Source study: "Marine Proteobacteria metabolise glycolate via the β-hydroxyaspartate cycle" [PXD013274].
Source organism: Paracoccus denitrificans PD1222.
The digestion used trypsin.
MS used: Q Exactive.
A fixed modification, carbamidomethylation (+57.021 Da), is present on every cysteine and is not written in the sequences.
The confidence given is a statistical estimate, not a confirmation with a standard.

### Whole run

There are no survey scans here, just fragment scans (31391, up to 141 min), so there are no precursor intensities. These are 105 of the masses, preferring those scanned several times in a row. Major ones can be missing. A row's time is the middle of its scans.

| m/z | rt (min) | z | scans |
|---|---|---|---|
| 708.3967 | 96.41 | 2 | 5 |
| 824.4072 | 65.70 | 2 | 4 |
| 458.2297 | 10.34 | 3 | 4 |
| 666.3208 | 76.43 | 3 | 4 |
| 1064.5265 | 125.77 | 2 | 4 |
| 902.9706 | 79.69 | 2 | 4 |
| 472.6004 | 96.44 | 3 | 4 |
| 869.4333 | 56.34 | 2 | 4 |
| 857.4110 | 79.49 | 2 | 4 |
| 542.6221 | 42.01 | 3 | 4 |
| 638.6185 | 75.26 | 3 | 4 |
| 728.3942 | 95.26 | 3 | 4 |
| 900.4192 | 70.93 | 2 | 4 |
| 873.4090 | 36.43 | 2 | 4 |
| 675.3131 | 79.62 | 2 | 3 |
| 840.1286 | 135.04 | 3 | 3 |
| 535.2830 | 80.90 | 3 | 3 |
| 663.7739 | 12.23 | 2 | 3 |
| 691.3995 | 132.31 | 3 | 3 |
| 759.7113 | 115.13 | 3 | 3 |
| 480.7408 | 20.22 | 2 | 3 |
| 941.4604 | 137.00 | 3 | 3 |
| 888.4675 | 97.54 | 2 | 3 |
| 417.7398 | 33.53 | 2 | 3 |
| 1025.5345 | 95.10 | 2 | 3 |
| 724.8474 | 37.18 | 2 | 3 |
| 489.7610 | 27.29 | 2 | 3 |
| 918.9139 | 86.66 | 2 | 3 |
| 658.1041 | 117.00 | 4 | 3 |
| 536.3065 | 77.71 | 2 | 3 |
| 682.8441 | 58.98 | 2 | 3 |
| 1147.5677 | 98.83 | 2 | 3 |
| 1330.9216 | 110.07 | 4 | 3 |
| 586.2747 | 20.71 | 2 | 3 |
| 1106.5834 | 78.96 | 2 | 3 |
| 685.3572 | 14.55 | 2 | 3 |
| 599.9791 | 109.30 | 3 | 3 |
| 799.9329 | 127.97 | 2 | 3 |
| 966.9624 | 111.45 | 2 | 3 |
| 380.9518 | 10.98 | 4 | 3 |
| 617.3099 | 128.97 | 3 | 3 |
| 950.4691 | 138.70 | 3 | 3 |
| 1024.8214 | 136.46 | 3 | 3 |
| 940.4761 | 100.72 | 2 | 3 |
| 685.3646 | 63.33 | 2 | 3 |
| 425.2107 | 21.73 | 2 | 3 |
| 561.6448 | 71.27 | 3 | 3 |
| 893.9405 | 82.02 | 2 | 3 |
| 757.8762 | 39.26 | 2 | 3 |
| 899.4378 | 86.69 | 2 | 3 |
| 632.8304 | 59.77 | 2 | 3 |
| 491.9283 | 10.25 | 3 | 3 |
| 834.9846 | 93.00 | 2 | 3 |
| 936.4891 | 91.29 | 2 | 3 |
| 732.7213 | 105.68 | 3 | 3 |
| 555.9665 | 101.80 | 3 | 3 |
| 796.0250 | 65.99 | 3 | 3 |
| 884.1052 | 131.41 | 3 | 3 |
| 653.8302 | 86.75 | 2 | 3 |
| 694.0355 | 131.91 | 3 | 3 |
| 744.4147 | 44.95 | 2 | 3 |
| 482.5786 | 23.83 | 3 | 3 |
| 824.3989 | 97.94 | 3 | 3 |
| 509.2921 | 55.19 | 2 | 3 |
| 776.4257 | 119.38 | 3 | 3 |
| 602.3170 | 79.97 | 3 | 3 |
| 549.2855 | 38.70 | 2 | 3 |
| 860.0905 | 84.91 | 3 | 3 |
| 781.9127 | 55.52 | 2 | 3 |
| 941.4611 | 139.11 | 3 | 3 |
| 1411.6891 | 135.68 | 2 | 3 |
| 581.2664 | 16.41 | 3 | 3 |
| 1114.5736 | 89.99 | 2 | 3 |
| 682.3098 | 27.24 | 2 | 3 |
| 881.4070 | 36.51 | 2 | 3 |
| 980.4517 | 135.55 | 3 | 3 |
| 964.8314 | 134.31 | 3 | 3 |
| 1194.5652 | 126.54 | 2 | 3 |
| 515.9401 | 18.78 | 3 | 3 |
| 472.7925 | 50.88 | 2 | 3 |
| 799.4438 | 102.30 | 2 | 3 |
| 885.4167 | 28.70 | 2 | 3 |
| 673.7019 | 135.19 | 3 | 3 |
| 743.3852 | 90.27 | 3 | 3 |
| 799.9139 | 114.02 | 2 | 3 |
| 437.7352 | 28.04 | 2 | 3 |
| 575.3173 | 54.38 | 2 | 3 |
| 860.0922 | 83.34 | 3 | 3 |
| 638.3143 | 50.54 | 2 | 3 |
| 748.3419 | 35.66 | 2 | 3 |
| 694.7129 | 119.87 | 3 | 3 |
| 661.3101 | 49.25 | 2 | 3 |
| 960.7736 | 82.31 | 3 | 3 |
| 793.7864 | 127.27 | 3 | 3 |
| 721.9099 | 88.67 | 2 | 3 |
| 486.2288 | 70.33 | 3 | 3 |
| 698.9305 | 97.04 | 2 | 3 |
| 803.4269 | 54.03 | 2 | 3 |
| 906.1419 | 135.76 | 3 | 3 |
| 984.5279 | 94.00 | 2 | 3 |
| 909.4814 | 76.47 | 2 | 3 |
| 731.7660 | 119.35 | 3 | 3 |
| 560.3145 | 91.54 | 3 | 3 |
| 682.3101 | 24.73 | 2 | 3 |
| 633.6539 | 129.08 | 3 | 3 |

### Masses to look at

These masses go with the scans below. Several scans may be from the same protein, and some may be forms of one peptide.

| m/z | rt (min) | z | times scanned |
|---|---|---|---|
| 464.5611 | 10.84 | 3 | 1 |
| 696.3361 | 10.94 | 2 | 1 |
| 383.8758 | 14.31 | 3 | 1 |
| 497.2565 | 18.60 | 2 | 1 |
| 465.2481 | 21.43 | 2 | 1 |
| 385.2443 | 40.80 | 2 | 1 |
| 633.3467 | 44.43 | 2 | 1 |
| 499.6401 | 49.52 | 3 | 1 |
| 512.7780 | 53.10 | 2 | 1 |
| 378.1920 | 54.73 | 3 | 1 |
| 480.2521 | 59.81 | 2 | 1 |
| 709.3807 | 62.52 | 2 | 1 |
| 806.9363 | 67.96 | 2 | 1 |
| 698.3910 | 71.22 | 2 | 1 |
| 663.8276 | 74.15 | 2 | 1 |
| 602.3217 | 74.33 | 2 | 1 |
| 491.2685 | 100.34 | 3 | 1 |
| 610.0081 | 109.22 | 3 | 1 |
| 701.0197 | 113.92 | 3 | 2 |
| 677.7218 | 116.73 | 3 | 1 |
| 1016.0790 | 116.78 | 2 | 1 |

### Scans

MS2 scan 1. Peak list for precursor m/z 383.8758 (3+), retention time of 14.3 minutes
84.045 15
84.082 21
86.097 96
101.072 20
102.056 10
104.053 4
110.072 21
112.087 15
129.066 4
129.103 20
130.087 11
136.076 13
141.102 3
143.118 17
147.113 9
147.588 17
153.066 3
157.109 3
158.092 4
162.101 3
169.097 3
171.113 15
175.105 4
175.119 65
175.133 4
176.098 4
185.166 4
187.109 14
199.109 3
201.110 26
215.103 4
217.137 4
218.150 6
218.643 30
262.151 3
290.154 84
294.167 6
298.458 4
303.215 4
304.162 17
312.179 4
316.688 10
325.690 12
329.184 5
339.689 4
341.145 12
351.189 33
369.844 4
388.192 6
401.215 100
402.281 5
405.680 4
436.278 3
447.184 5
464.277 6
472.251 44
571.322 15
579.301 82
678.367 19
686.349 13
Labelled peaks: E-H2O immonium (84.045), L/I immonium (86.097), E immonium (102.056), H immonium (110.072), R-NH3 immonium (112.087), int AP-CO (141.102), int GL-CO (143.118), b2^2 (147.588), y1-H2O (157.109), y1-NH3 (158.092), int AP (169.097), int GL (171.113), y1 (175.119), b3^2 (176.098), int DV-CO (187.109), y3^2 (201.110), int DV (215.103), b5^2 (290.154), b2 (294.167), y2 (304.162), b6^2 (339.689), b3 (351.189), y3 (401.215), a4 (436.278), b4 (464.277), y4 (472.251), y5 (571.322), b5 (579.301), b6 (678.367), y6 (686.349)
Matches:
1) RHGLDVAPER | 0.99
Protein: Aminotransferase (Pden_2672, A1B5G5)

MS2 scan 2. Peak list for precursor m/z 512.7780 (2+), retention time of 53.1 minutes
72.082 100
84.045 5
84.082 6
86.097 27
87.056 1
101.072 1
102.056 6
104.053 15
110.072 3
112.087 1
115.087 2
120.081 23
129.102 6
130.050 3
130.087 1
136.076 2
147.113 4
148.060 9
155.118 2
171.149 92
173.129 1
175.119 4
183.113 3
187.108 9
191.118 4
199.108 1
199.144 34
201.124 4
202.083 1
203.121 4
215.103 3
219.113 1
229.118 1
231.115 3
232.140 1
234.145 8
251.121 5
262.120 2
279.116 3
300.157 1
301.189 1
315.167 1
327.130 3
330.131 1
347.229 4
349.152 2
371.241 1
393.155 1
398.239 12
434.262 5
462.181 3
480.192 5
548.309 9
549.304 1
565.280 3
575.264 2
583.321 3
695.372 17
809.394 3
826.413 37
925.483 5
Labelled peaks: V immonium (72.082), K-NH3 immonium (84.082), L/I immonium (86.097), N immonium (87.056), M immonium (104.053), F immonium (120.081), y1-H2O (129.102), y1-NH3 (130.087), y1 (147.113), a2 (171.149), int SL-CO (173.129), int SL-H2O (183.113), b2 (199.144), int SL (201.124), int NS (202.083), int VM-CO (203.121), int VM (231.115), y2 (234.145), int MF-CO (251.121), int FN (262.120), int MF (279.116), int NSL (315.167), y3 (347.229), int FNS (349.152), y4 (434.262), int MFNS (480.192), y5 (548.309), y6 (695.372), y7-NH3 (809.394), y7 (826.413), y8 (925.483)
Matches:
1) VVMFNSLSK | 0.99
Protein: Aminotransferase (Pden_2672, A1B5G5)

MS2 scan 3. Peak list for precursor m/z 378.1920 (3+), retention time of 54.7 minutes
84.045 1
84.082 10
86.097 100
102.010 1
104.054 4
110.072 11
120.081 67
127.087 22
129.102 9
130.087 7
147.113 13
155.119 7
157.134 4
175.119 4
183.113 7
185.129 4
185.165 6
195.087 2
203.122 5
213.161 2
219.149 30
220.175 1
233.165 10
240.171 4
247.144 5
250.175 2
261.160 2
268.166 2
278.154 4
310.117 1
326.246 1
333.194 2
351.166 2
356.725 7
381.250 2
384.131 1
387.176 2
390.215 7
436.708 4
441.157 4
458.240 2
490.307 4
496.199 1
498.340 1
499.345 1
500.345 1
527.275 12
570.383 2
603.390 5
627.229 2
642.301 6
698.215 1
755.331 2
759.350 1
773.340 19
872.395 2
Labelled peaks: K-NH3 immonium (84.082), L/I immonium (86.097), M immonium (104.054), H immonium (110.072), F immonium (120.081), y1-H2O (129.102), y1-NH3 (130.087), y1 (147.113), int HG (195.087), int FV-CO (219.149), a2 (233.165), int FV (247.144), b2 (261.160), int DHG (310.117), y2 (333.194), int MDH (384.131), y6^2 (387.176), y3 (390.215), y7^2 (436.708), int MDHG (441.157), y4 (527.275), y5 (642.301), y6-H2O (755.331), y6 (773.340)
Matches:
1) IFVMDHGWK | 0.99
Protein: Peptide deformylase (def, A1AZR4)

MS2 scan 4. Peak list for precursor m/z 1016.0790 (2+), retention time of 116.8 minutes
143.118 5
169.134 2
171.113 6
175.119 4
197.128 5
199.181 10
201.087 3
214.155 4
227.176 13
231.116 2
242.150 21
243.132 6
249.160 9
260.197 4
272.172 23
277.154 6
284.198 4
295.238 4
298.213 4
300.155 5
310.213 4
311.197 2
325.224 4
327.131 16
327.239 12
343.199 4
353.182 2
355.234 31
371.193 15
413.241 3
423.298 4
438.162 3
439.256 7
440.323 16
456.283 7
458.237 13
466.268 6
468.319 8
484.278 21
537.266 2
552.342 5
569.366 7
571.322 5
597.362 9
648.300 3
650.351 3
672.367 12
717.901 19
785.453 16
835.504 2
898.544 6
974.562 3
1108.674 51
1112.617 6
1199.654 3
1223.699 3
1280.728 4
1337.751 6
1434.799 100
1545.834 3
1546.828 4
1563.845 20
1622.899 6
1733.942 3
Labelled peaks: int GI-CO (143.118), int GI (171.113), y1 (175.119), a2 (199.181), b2 (227.176), int LAG (242.150), int IE (243.132), y2 (272.172), b3 (298.213), int GIE (300.155), int PGGD (327.131), a4 (327.239), b4 (355.234), int AGIE (371.193), int DPLI (439.256), a5 (440.323), y4 (458.237), b5 (468.319), int PGGDPL (537.266), a6 (569.366), y5 (571.322), b6 (597.362), y6 (672.367), y14^2 (717.901), y7 (785.453), y8 (898.544), y10 (1108.674), y11 (1223.699), y12 (1280.728), y13 (1337.751), y14 (1434.799), y15-H2O (1545.834), y15-NH3 (1546.828), y15 (1563.845), y17 (1733.942)
Matches:
1) LLAGIEPGGDPLILTIGEPR | 0.99
Protein: Aminotransferase (Pden_2672, A1B5G5)

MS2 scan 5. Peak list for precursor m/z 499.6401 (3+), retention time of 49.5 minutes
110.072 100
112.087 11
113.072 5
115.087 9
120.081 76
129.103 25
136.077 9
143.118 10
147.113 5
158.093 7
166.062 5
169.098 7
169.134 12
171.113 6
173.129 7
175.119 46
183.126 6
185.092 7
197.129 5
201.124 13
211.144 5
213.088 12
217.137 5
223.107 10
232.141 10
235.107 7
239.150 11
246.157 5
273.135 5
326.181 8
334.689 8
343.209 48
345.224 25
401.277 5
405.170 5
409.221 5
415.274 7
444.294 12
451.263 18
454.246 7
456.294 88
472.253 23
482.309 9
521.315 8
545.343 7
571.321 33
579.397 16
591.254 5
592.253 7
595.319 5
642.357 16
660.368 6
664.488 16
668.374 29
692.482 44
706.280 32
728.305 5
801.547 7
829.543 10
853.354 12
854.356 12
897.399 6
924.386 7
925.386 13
Labelled peaks: H immonium (110.072), R-NH3 immonium (112.087), y1-NH3 (158.093), int PA (169.098), y1 (175.119), int PD-CO (185.092), int PI (211.144), int PD (213.088), b2-NH3 (239.150), y6-NH3^2 (326.181), y6^2 (334.689), b7^2 (415.274), y4 (456.294), b9^2 (521.315), y5 (571.321), b5 (579.397), a6 (664.488), y6 (668.374), b6 (692.482), a7 (801.547), b7 (829.543)
Matches:
1) VRPILIHPDPALR | 0.99
Protein: Peptide deformylase (def, A1AZR4)
Probably mixed in: GRDFDDFAVEPAR/3 at m/z 498.90, with y2 (246.157), y3 (343.209), y4 (472.253), b5 (591.254), y6 (642.357), b6 (706.280), b7 (853.354), b8 (924.386)

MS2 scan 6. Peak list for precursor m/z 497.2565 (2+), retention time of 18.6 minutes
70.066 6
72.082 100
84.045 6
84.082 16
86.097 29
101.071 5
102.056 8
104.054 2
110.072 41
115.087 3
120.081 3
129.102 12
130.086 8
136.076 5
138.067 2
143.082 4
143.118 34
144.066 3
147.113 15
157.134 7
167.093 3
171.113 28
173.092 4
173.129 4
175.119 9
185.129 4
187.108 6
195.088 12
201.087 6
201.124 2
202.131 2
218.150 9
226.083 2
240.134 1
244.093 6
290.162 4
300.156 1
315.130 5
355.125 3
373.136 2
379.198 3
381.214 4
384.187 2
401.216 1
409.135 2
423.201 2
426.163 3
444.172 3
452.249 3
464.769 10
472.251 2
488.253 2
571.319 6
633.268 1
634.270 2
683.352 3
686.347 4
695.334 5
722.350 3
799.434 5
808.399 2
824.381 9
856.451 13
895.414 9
Relative to scan 1, the neutral mass is about 156.11 Da lighter. The peaks in common include that scan's y1, y3, y4, y5 and y6. Moved by the same mass: scan 1's b3 to 195.088 (b2 here), b5 to 423.201 (b4 here).
Labelled peaks: P immonium (70.066), V immonium (72.082), E-H2O immonium (84.045), L/I immonium (86.097), E immonium (102.056), H immonium (110.072), int GL-CO (143.118), a2 (167.093), int GL (171.113), y1 (175.119), b2 (195.088), b3-H2O (290.162), y3-NH3 (384.187), y3 (401.216), b4 (423.201), y4 (472.251), p-H2O^2 (488.253), y5 (571.319), y6 (686.347), y7 (799.434), y8 (856.451)
Matches:
1) HGLDVAPER | 0.90
Protein: Aminotransferase (Pden_2672, A1B5G5)

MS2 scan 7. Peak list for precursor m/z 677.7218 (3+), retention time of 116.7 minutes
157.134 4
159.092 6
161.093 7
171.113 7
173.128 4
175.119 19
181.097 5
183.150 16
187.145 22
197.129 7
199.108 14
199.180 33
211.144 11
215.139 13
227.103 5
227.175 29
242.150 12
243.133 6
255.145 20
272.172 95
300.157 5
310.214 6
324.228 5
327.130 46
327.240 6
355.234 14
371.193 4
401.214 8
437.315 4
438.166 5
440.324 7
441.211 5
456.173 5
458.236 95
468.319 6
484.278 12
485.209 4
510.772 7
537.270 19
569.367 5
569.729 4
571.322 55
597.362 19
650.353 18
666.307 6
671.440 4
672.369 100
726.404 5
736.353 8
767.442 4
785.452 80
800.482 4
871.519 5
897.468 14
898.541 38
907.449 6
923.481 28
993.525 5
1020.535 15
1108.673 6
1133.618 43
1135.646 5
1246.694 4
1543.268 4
The same neutral mass as scan 4, at another charge and at about the same time. Shared peaks include that scan's y1, y2, y4, y5, y6, y7, y8 and y10.
Labelled peaks: int GI (171.113), y1 (175.119), int PL-CO (183.150), int LT-CO (187.145), int LT-H2O (197.129), int EP-CO (199.108), a2 (199.180), int PL (211.144), int LT (215.139), int EP (227.103), b2 (227.175), int LAG (242.150), int IE (243.133), y2-NH3 (255.145), y2 (272.172), int GIE (300.157), int PLI (324.228), int PGGD (327.130), a4 (327.240), b4 (355.234), int AGIE (371.193), y3 (401.214), int PLIL (437.315), a5 (440.324), y4-NH3 (441.211), y4 (458.236), b5 (468.319), int PGGDPL (537.270), a6 (569.367), y5 (571.322), b6 (597.362), y6 (672.369), y7-H2O (767.442), y7 (785.452), y8 (898.541), b10 (923.481), b11 (1020.535), y10 (1108.673), b12 (1133.618), b13 (1246.694)
Matches:
1) LLAGIEPGGDPLILTIGEPR | 0.99
Protein: Aminotransferase (Pden_2672, A1B5G5)

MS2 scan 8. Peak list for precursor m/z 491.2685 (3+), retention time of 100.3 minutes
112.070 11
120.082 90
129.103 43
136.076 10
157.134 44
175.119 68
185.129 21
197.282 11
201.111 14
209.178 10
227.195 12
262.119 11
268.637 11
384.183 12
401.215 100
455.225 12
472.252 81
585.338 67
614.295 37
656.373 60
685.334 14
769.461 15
Labelled peaks: F immonium (120.082), int AL-CO (157.134), y1 (175.119), int AL (185.129), y3^2 (201.111), int FN (262.119), y3 (401.215), y4-NH3 (455.225), y4 (472.252), y5 (585.338), b6-H2O (614.295), y6 (656.373), b7-H2O (685.334), y7 (769.461)
Matches:
1) EGLFNAALALAPER | 0.90
Protein: Aminotransferase (Pden_2672, A1B5G5)

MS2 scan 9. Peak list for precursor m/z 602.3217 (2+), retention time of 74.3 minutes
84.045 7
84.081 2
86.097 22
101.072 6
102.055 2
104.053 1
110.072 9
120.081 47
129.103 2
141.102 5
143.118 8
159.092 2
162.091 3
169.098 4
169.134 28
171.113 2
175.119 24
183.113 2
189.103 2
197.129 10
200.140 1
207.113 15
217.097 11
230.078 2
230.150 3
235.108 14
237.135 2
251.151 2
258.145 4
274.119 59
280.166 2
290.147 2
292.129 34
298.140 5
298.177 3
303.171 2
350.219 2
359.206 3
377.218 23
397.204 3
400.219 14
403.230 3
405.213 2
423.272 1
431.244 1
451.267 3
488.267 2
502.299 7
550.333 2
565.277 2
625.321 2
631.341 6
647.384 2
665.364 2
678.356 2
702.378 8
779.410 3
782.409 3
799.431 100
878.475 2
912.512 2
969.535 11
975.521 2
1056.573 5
Labelled peaks: E-H2O immonium (84.045), L/I immonium (86.097), E immonium (102.055), F immonium (120.081), int PA-CO (141.102), int GL-CO (143.118), int PA (169.098), int GL (171.113), y1 (175.119), a2 (207.113), b2-H2O (217.097), b2 (235.108), int SGL (258.145), b3-H2O (274.119), y2 (290.147), b3 (292.129), int PAE (298.140), a4 (377.218), y7^2 (400.219), y3 (403.230), b4 (405.213), y4 (502.299), int PAEVLD (625.321), y5 (631.341), y6 (702.378), y7-NH3 (782.409), y7 (799.431), y8 (912.512), y9 (969.535), y10 (1056.573)
Matches:
1) FSGLPAEVLDR | 0.99
Protein: Aminotransferase (Pden_2672, A1B5G5)

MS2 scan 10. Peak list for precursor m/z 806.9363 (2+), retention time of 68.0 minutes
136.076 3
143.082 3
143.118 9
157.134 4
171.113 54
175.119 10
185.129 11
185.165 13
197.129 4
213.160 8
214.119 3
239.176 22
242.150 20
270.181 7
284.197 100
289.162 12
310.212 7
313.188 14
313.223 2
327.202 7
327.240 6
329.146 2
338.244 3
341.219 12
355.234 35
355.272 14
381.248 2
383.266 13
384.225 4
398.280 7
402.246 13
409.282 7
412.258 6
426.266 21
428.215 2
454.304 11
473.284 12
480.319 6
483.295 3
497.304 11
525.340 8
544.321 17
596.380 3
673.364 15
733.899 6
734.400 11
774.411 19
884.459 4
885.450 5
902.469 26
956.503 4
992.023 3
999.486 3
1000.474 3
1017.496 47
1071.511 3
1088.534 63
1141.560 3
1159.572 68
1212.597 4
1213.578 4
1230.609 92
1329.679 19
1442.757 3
Labelled peaks: int AA (143.082), a2 (143.118), int AL-CO (157.134), b2 (171.113), y1 (175.119), int AL (185.129), int LV-CO (185.165), int LV (213.160), int AAA (214.119), int VAA (242.150), b3 (284.197), y2 (289.162), int VAAA (313.188), int AAAD (329.146), int ALVA (355.234), a4 (355.272), b4 (383.266), y3 (402.246), b5 (454.304), y4 (473.284), b6 (525.340), y5 (544.321), b7 (596.380), y6 (673.364), y7 (774.411), y8-H2O (884.459), y8-NH3 (885.450), y8 (902.469), y9-H2O (999.486), y9-NH3 (1000.474), y9 (1017.496), y10-NH3 (1071.511), y10 (1088.534), y11-H2O (1141.560), y11 (1159.572), y12-H2O (1212.597), y12-NH3 (1213.578), y12 (1230.609), y13 (1329.679), y14 (1442.757)
Matches:
1) VALVAAADQTEAALNR | 0.99
Protein: Aminotransferase (Pden_2672, A1B5G5)

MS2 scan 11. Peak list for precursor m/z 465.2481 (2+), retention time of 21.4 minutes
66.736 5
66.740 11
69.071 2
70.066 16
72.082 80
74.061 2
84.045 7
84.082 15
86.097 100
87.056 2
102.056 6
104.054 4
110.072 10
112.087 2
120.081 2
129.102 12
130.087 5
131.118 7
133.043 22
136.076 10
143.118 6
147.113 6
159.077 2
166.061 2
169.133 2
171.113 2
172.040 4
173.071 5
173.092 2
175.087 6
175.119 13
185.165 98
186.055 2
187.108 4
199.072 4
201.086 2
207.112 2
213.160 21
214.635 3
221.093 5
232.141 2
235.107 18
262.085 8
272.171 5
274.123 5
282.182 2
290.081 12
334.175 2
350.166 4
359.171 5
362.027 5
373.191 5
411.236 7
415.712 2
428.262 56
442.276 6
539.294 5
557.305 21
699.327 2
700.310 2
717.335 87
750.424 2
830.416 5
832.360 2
Labelled peaks: P immonium (70.066), V immonium (72.082), E-H2O immonium (84.045), L/I immonium (86.097), E immonium (102.056), R-NH3 immonium (112.087), C(cam) immonium (133.043), y1 (175.119), a2 (185.165), b2 (213.160), y4^2 (214.635), y2 (232.141), int CE-CO (262.085), int IC (274.123), int CE (290.081), y6-H2O^2 (350.166), y6^2 (359.171), b3 (373.191), y4-NH3 (411.236), y7^2 (415.712), y4 (428.262), y5-H2O (539.294), y5 (557.305), y6-H2O (699.327), y6-NH3 (700.310), y6 (717.335), y7 (830.416)
Matches:
1) VICEPVGR | 0.99
Protein: Peptide deformylase (def, A1AZR4)

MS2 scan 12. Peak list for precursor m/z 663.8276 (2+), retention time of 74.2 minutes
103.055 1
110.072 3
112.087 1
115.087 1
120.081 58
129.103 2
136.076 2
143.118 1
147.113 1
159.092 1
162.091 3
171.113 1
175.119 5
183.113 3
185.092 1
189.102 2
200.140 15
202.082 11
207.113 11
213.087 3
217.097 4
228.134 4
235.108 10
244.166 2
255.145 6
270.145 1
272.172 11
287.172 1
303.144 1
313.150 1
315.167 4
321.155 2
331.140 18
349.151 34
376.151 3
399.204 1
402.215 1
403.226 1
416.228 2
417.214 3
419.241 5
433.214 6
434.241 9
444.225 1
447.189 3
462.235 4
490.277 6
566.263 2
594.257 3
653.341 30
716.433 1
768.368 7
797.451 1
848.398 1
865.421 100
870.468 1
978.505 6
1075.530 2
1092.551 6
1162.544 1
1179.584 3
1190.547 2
Labelled peaks: R-NH3 immonium (112.087), F immonium (120.081), Y immonium (136.076), y1 (175.119), int PD-CO (185.092), int NL-CO (200.140), int SN (202.082), a2 (207.113), int PD (213.087), b2-H2O (217.097), int NL (228.134), b2 (235.108), y2-NH3 (255.145), y2 (272.172), int SNL (315.167), a3 (321.155), b3-H2O (331.140), b3 (349.151), int PDY (376.151), y3-NH3 (402.215), y3 (419.241), y7^2 (433.214), a4 (434.241), b4-H2O (444.225), int PDYA (447.189), b4 (462.235), y4 (490.277), int PDYAF (594.257), y5 (653.341), y6 (768.368), y7-NH3 (848.398), y7 (865.421), y8 (978.505), y9-NH3 (1075.530), y9 (1092.551), y10-NH3 (1162.544), y10 (1179.584)
Matches:
1) FSNLPDYAFPR | 0.99
Protein: Aminotransferase (Pden_2672, A1B5G5)

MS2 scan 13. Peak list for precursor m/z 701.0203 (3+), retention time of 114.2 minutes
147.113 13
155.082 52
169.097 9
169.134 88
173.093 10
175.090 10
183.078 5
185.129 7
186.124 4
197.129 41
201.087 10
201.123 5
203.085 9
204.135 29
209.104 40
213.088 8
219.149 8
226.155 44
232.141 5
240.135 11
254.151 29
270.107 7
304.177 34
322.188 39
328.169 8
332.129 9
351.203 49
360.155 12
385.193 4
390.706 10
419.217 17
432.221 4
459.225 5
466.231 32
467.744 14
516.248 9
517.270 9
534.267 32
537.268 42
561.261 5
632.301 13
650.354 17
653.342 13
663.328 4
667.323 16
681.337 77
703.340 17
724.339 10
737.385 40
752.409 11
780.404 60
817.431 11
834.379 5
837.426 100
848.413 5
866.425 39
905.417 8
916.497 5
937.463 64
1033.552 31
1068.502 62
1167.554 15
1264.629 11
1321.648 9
Labelled peaks: y1 (147.113), int GP (155.082), int PV-CO (169.134), int AE-CO (173.093), int MA-CO (175.090), int AE-H2O (183.078), int AL (185.129), y2-H2O (186.124), int PV (197.129), int AE (201.087), int SI (201.123), int MA (203.085), y2 (204.135), b2 (209.104), int PD (213.088), int VGP (254.151), b3-H2O (304.177), b3 (322.188), int PVM (328.169), int MAE (332.129), y3 (351.203), int PDF (360.155), int GPVM (385.193), b7^2 (390.706), b8^2 (419.217), int PDFV (459.225), y4 (466.231), b9^2 (467.744), int PDFVG (516.248), b5 (534.267), y5 (537.268), y6 (650.354), a6 (653.342), b6-H2O (663.328), b6 (681.337), y7 (737.385), a7 (752.409), b7 (780.404), b8 (837.426), y8-H2O (848.413), y8 (866.425), y9 (937.463), b10 (1033.552), y10 (1068.502), y12 (1264.629), y13 (1321.648)
Matches:
1) HALPDFVGPVMAESIADFGK | 0.99
Protein: Aminotransferase (Pden_2672, A1B5G5)

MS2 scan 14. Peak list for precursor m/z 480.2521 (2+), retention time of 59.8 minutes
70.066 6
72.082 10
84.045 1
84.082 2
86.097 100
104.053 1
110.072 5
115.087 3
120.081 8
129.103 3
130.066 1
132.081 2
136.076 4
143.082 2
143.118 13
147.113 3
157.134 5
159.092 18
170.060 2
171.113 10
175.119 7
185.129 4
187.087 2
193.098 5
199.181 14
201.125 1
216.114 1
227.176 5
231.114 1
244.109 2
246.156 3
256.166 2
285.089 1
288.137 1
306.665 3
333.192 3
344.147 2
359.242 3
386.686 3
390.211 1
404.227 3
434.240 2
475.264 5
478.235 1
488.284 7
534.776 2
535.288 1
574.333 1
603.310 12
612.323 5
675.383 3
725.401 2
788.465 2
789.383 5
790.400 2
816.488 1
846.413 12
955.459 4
Labelled peaks: E-H2O immonium (84.045), L/I immonium (86.097), a2 (143.118), int IA-CO (157.134), W immonium (159.092), b2 (171.113), y1 (175.119), int IA (185.129), int GW-CO (216.114), int GW (244.109), y2 (246.156), y3 (359.242), y6-NH3^2 (386.686), y4 (488.284), y5 (603.310), y6 (789.383), y7 (846.413)
Matches:
1) LGWDEIAR | 0.98
Protein: Peptide deformylase (def, A1AZR4)
Probably mixed in: LLAAIDDLHAASAR/3 at m/z 479.60, with b2 (227.176), y4 (404.227), y5 (475.264), y6 (612.323), y9 (955.459)

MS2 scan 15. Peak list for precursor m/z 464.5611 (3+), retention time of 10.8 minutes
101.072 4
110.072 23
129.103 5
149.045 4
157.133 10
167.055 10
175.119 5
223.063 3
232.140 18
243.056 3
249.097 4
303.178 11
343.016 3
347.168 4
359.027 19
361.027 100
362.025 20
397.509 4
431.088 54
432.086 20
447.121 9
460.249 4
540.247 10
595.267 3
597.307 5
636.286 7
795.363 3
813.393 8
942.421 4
Labelled peaks: Q immonium (101.072), H immonium (110.072), a2 (157.133), y1 (175.119), y2 (232.140), y3 (347.168), y4 (460.249), y9^2 (540.247), y10-H2O^2 (595.267), y5 (597.307), b7 (795.363), y7 (813.393), y8 (942.421)
Matches:
1) IAQHETDHLDGR | 0.99
Protein: Peptide deformylase (def, A1AZR4)

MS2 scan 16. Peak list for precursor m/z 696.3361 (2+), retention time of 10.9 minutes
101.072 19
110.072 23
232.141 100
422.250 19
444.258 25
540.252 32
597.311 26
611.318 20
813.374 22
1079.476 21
The same neutral mass as scan 15, in a different charge state and at about the same time. Shared peaks include that scan's y2, y5, y7 and y9^2.
Labelled peaks: Q immonium (101.072), H immonium (110.072), y2 (232.141), y9^2 (540.252), y5 (597.311), y7 (813.374), y9 (1079.476)
Matches:
1) IAQHETDHLDGR | 0.90
Protein: Peptide deformylase (def, A1AZR4)

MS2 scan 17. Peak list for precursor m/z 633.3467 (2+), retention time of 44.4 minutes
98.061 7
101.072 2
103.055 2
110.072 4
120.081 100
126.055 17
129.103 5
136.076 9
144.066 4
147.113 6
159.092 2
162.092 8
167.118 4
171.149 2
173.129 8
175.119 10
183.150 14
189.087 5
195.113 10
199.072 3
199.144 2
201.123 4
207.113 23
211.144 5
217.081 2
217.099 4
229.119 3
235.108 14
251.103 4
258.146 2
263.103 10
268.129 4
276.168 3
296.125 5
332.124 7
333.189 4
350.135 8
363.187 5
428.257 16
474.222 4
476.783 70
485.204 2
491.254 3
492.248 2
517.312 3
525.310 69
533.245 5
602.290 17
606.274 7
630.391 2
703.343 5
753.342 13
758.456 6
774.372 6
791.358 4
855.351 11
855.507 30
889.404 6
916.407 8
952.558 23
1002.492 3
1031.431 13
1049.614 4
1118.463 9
Labelled peaks: y1 (175.119), a2 (189.087), b2-H2O (199.072), b2 (217.081), y2 (276.168), b3-H2O (296.125), y9^2 (428.257), y10^2 (476.783), y5 (517.312), y11^2 (525.310), y6 (630.391), y8 (758.456), y9 (855.507), y10 (952.558), y11 (1049.614)
Matches:
1) DTPPPGALAVATR | 0.99
Protein: Aminotransferase (Pden_2672, A1B5G5)
Probably mixed in: FSDYFDQSEK/2 at m/z 633.27, with y1 (147.113), b2 (235.108), b3 (350.135), y3 (363.187), y5 (606.274), y6 (753.342), y7 (916.407), y8 (1031.431), y9 (1118.463)

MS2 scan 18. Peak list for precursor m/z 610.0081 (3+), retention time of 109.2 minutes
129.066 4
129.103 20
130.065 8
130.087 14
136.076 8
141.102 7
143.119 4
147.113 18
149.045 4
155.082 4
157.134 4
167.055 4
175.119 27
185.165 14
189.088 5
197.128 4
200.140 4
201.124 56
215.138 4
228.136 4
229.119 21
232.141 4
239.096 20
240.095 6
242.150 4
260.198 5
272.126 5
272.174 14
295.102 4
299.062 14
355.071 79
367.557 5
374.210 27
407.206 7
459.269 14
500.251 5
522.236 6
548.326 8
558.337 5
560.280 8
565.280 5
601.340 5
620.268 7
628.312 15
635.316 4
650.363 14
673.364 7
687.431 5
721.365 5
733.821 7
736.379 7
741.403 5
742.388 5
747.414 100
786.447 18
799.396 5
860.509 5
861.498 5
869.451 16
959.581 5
Labelled peaks: Y immonium (136.076), y1 (175.119), int AGI (242.150), int AEA (272.126), a2 (272.174), y7^2 (374.210), b4 (500.251), b6 (628.312), y6 (650.363), b7 (741.403), y7 (747.414), y8 (860.509), b8 (869.451), y9 (959.581)
Matches:
1) LWAEAGIQVLPGAYLAR | 0.99
Protein: Aminotransferase (Pden_2672, A1B5G5)

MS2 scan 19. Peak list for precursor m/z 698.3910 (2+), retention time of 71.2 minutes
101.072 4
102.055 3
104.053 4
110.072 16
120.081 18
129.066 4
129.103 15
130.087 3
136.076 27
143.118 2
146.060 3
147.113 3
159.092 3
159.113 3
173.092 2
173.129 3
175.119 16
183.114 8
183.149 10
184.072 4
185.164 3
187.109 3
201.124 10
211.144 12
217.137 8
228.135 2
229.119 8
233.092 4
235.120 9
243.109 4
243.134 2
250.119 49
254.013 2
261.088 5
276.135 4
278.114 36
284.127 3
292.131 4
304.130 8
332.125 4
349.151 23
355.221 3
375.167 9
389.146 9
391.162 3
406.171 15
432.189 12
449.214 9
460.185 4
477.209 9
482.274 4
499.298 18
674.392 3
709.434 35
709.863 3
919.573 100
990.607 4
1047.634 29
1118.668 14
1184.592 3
Labelled peaks: Q immonium (101.072), int AG (129.066), Y immonium (136.076), y1 (175.119), int PL-CO (183.149), int PL (211.144), int VQ (228.135), a2 (250.119), b2-NH3 (261.088), b2 (278.114), int YAG (292.131), b3-NH3 (332.125), b3 (349.151), y6^2 (355.221), b4-NH3 (389.146), b4 (406.171), a5 (449.214), b5-NH3 (460.185), b5 (477.209), y4-NH3 (482.274), y4 (499.298), y6 (709.434), y8 (919.573), y9 (990.607), y10 (1047.634), y11 (1118.668)
Matches:
1) NYAGAPLPLPVQR | 0.99
Protein: Aminotransferase (Pden_2672, A1B5G5)

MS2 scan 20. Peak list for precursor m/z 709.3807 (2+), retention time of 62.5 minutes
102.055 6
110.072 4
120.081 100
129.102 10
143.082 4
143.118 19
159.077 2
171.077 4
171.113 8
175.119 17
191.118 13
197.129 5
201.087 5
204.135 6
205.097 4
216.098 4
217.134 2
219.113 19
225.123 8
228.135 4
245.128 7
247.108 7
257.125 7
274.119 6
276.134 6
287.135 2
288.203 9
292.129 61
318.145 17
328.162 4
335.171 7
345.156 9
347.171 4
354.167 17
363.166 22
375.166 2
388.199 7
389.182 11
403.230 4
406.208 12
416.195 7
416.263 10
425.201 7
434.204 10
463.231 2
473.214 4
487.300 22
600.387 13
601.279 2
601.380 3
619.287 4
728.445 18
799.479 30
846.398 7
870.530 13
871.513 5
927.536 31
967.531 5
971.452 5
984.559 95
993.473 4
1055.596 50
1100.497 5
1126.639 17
Labelled peaks: F immonium (120.081), int AA (143.082), y1 (175.119), int FA-CO (191.118), int GF (205.097), int FA (219.113), int AAGG (257.125), b3-H2O (274.119), int GFA (276.134), y2 (288.203), b3 (292.129), int GAAQ (328.162), a4 (335.171), b4-H2O (345.156), int GFAA (347.171), b4 (363.166), a5 (406.208), b5-H2O (416.195), y3 (416.263), b5 (434.204), b6-H2O (473.214), y4 (487.300), y5 (600.387), b8-H2O (601.279), b8 (619.287), y6 (728.445), y7 (799.479), y9 (927.536), y10-NH3 (967.531), y10 (984.559), y11 (1055.596), y12 (1126.639)
Matches:
1) SGFAAGGAAQIAQLR | 0.99
Protein: Aminotransferase (Pden_2672, A1B5G5)

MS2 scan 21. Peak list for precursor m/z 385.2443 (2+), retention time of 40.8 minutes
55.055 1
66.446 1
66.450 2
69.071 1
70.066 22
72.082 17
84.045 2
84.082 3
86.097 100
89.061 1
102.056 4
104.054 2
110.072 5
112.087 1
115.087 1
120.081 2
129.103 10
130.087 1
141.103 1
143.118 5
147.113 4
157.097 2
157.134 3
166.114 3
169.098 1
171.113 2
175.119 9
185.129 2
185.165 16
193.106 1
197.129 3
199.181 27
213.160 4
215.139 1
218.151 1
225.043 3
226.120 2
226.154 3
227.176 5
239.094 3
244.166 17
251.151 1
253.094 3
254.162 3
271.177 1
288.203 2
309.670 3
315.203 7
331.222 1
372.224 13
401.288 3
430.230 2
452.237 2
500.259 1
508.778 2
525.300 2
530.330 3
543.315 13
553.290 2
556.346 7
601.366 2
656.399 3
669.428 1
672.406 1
Labelled peaks: P immonium (70.066), K-NH3 immonium (84.082), L/I immonium (86.097), y1-H2O (129.103), y1-NH3 (130.087), int AP-CO (141.103), y1 (147.113), int AP (169.098), a2 (199.181), y2-H2O (226.154), b2 (227.176), y2 (244.166), y3 (315.203), y4 (430.230), y5-H2O (525.300), y5 (543.315), y6 (656.399)
Matches:
1) LILDAPK | 0.99
Protein: Peptide deformylase (def, A1AZR4)
Probably mixed in: RPMPAAEILR/3 at m/z 385.22, with y1 (175.119), b2 (254.162), y2 (288.203), y3 (401.288), y4 (530.330), b5 (553.290), y5 (601.366), y6 (672.406)

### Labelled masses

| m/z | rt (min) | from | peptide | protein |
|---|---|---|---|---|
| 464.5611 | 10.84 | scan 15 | IAQHETDHLDGR | def |
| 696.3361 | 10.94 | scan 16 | IAQHETDHLDGR | def |
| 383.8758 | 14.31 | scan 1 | RHGLDVAPER | Aminotransferase (A1B5G5) |
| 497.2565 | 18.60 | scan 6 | HGLDVAPER | Aminotransferase (A1B5G5) |
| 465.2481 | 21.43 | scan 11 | VICEPVGR | def |
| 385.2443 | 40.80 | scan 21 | LILDAPK | def |
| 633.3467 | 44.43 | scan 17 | DTPPPGALAVATR | Aminotransferase (A1B5G5) |
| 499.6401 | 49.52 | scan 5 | VRPILIHPDPALR | def |
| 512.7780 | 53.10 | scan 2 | VVMFNSLSK | Aminotransferase (A1B5G5) |
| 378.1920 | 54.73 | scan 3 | IFVMDHGWK | def |
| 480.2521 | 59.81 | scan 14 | LGWDEIAR | def |
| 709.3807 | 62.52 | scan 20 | SGFAAGGAAQIAQLR | Aminotransferase (A1B5G5) |
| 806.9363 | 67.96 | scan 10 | VALVAAADQTEAALNR | Aminotransferase (A1B5G5) |
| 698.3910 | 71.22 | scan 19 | NYAGAPLPLPVQR | Aminotransferase (A1B5G5) |
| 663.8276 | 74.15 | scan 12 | FSNLPDYAFPR | Aminotransferase (A1B5G5) |
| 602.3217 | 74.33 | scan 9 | FSGLPAEVLDR | Aminotransferase (A1B5G5) |
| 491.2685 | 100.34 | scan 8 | EGLFNAALALAPER | Aminotransferase (A1B5G5) |
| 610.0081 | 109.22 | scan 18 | LWAEAGIQVLPGAYLAR | Aminotransferase (A1B5G5) |
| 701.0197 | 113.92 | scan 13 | HALPDFVGPVMAESIADFGK | Aminotransferase (A1B5G5) |
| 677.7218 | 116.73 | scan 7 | LLAGIEPGGDPLILTIGEPR | Aminotransferase (A1B5G5) |
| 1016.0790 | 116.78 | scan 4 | LLAGIEPGGDPLILTIGEPR | Aminotransferase (A1B5G5) |

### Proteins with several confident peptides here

- Scans 1, 2, 4, 6, 7, 8, 9, 10, 12, 13, 17, 18, 19 and 20: 13 peptides of Aminotransferase (Pden_2672, A1B5G5). These scans cover residues 7-17, 21-60, 81-90, 99-112, 156-166, 214-226, 233-241, 250-264, 268-280, 343-359 and 373-388 of its 397 residues.
- Scans 3, 5, 11, 14, 15, 16 and 21: 6 peptides of Peptide deformylase (def, A1AZR4). These scans cover residues 28-56, 84-92 and 159-177 of its 185 residues.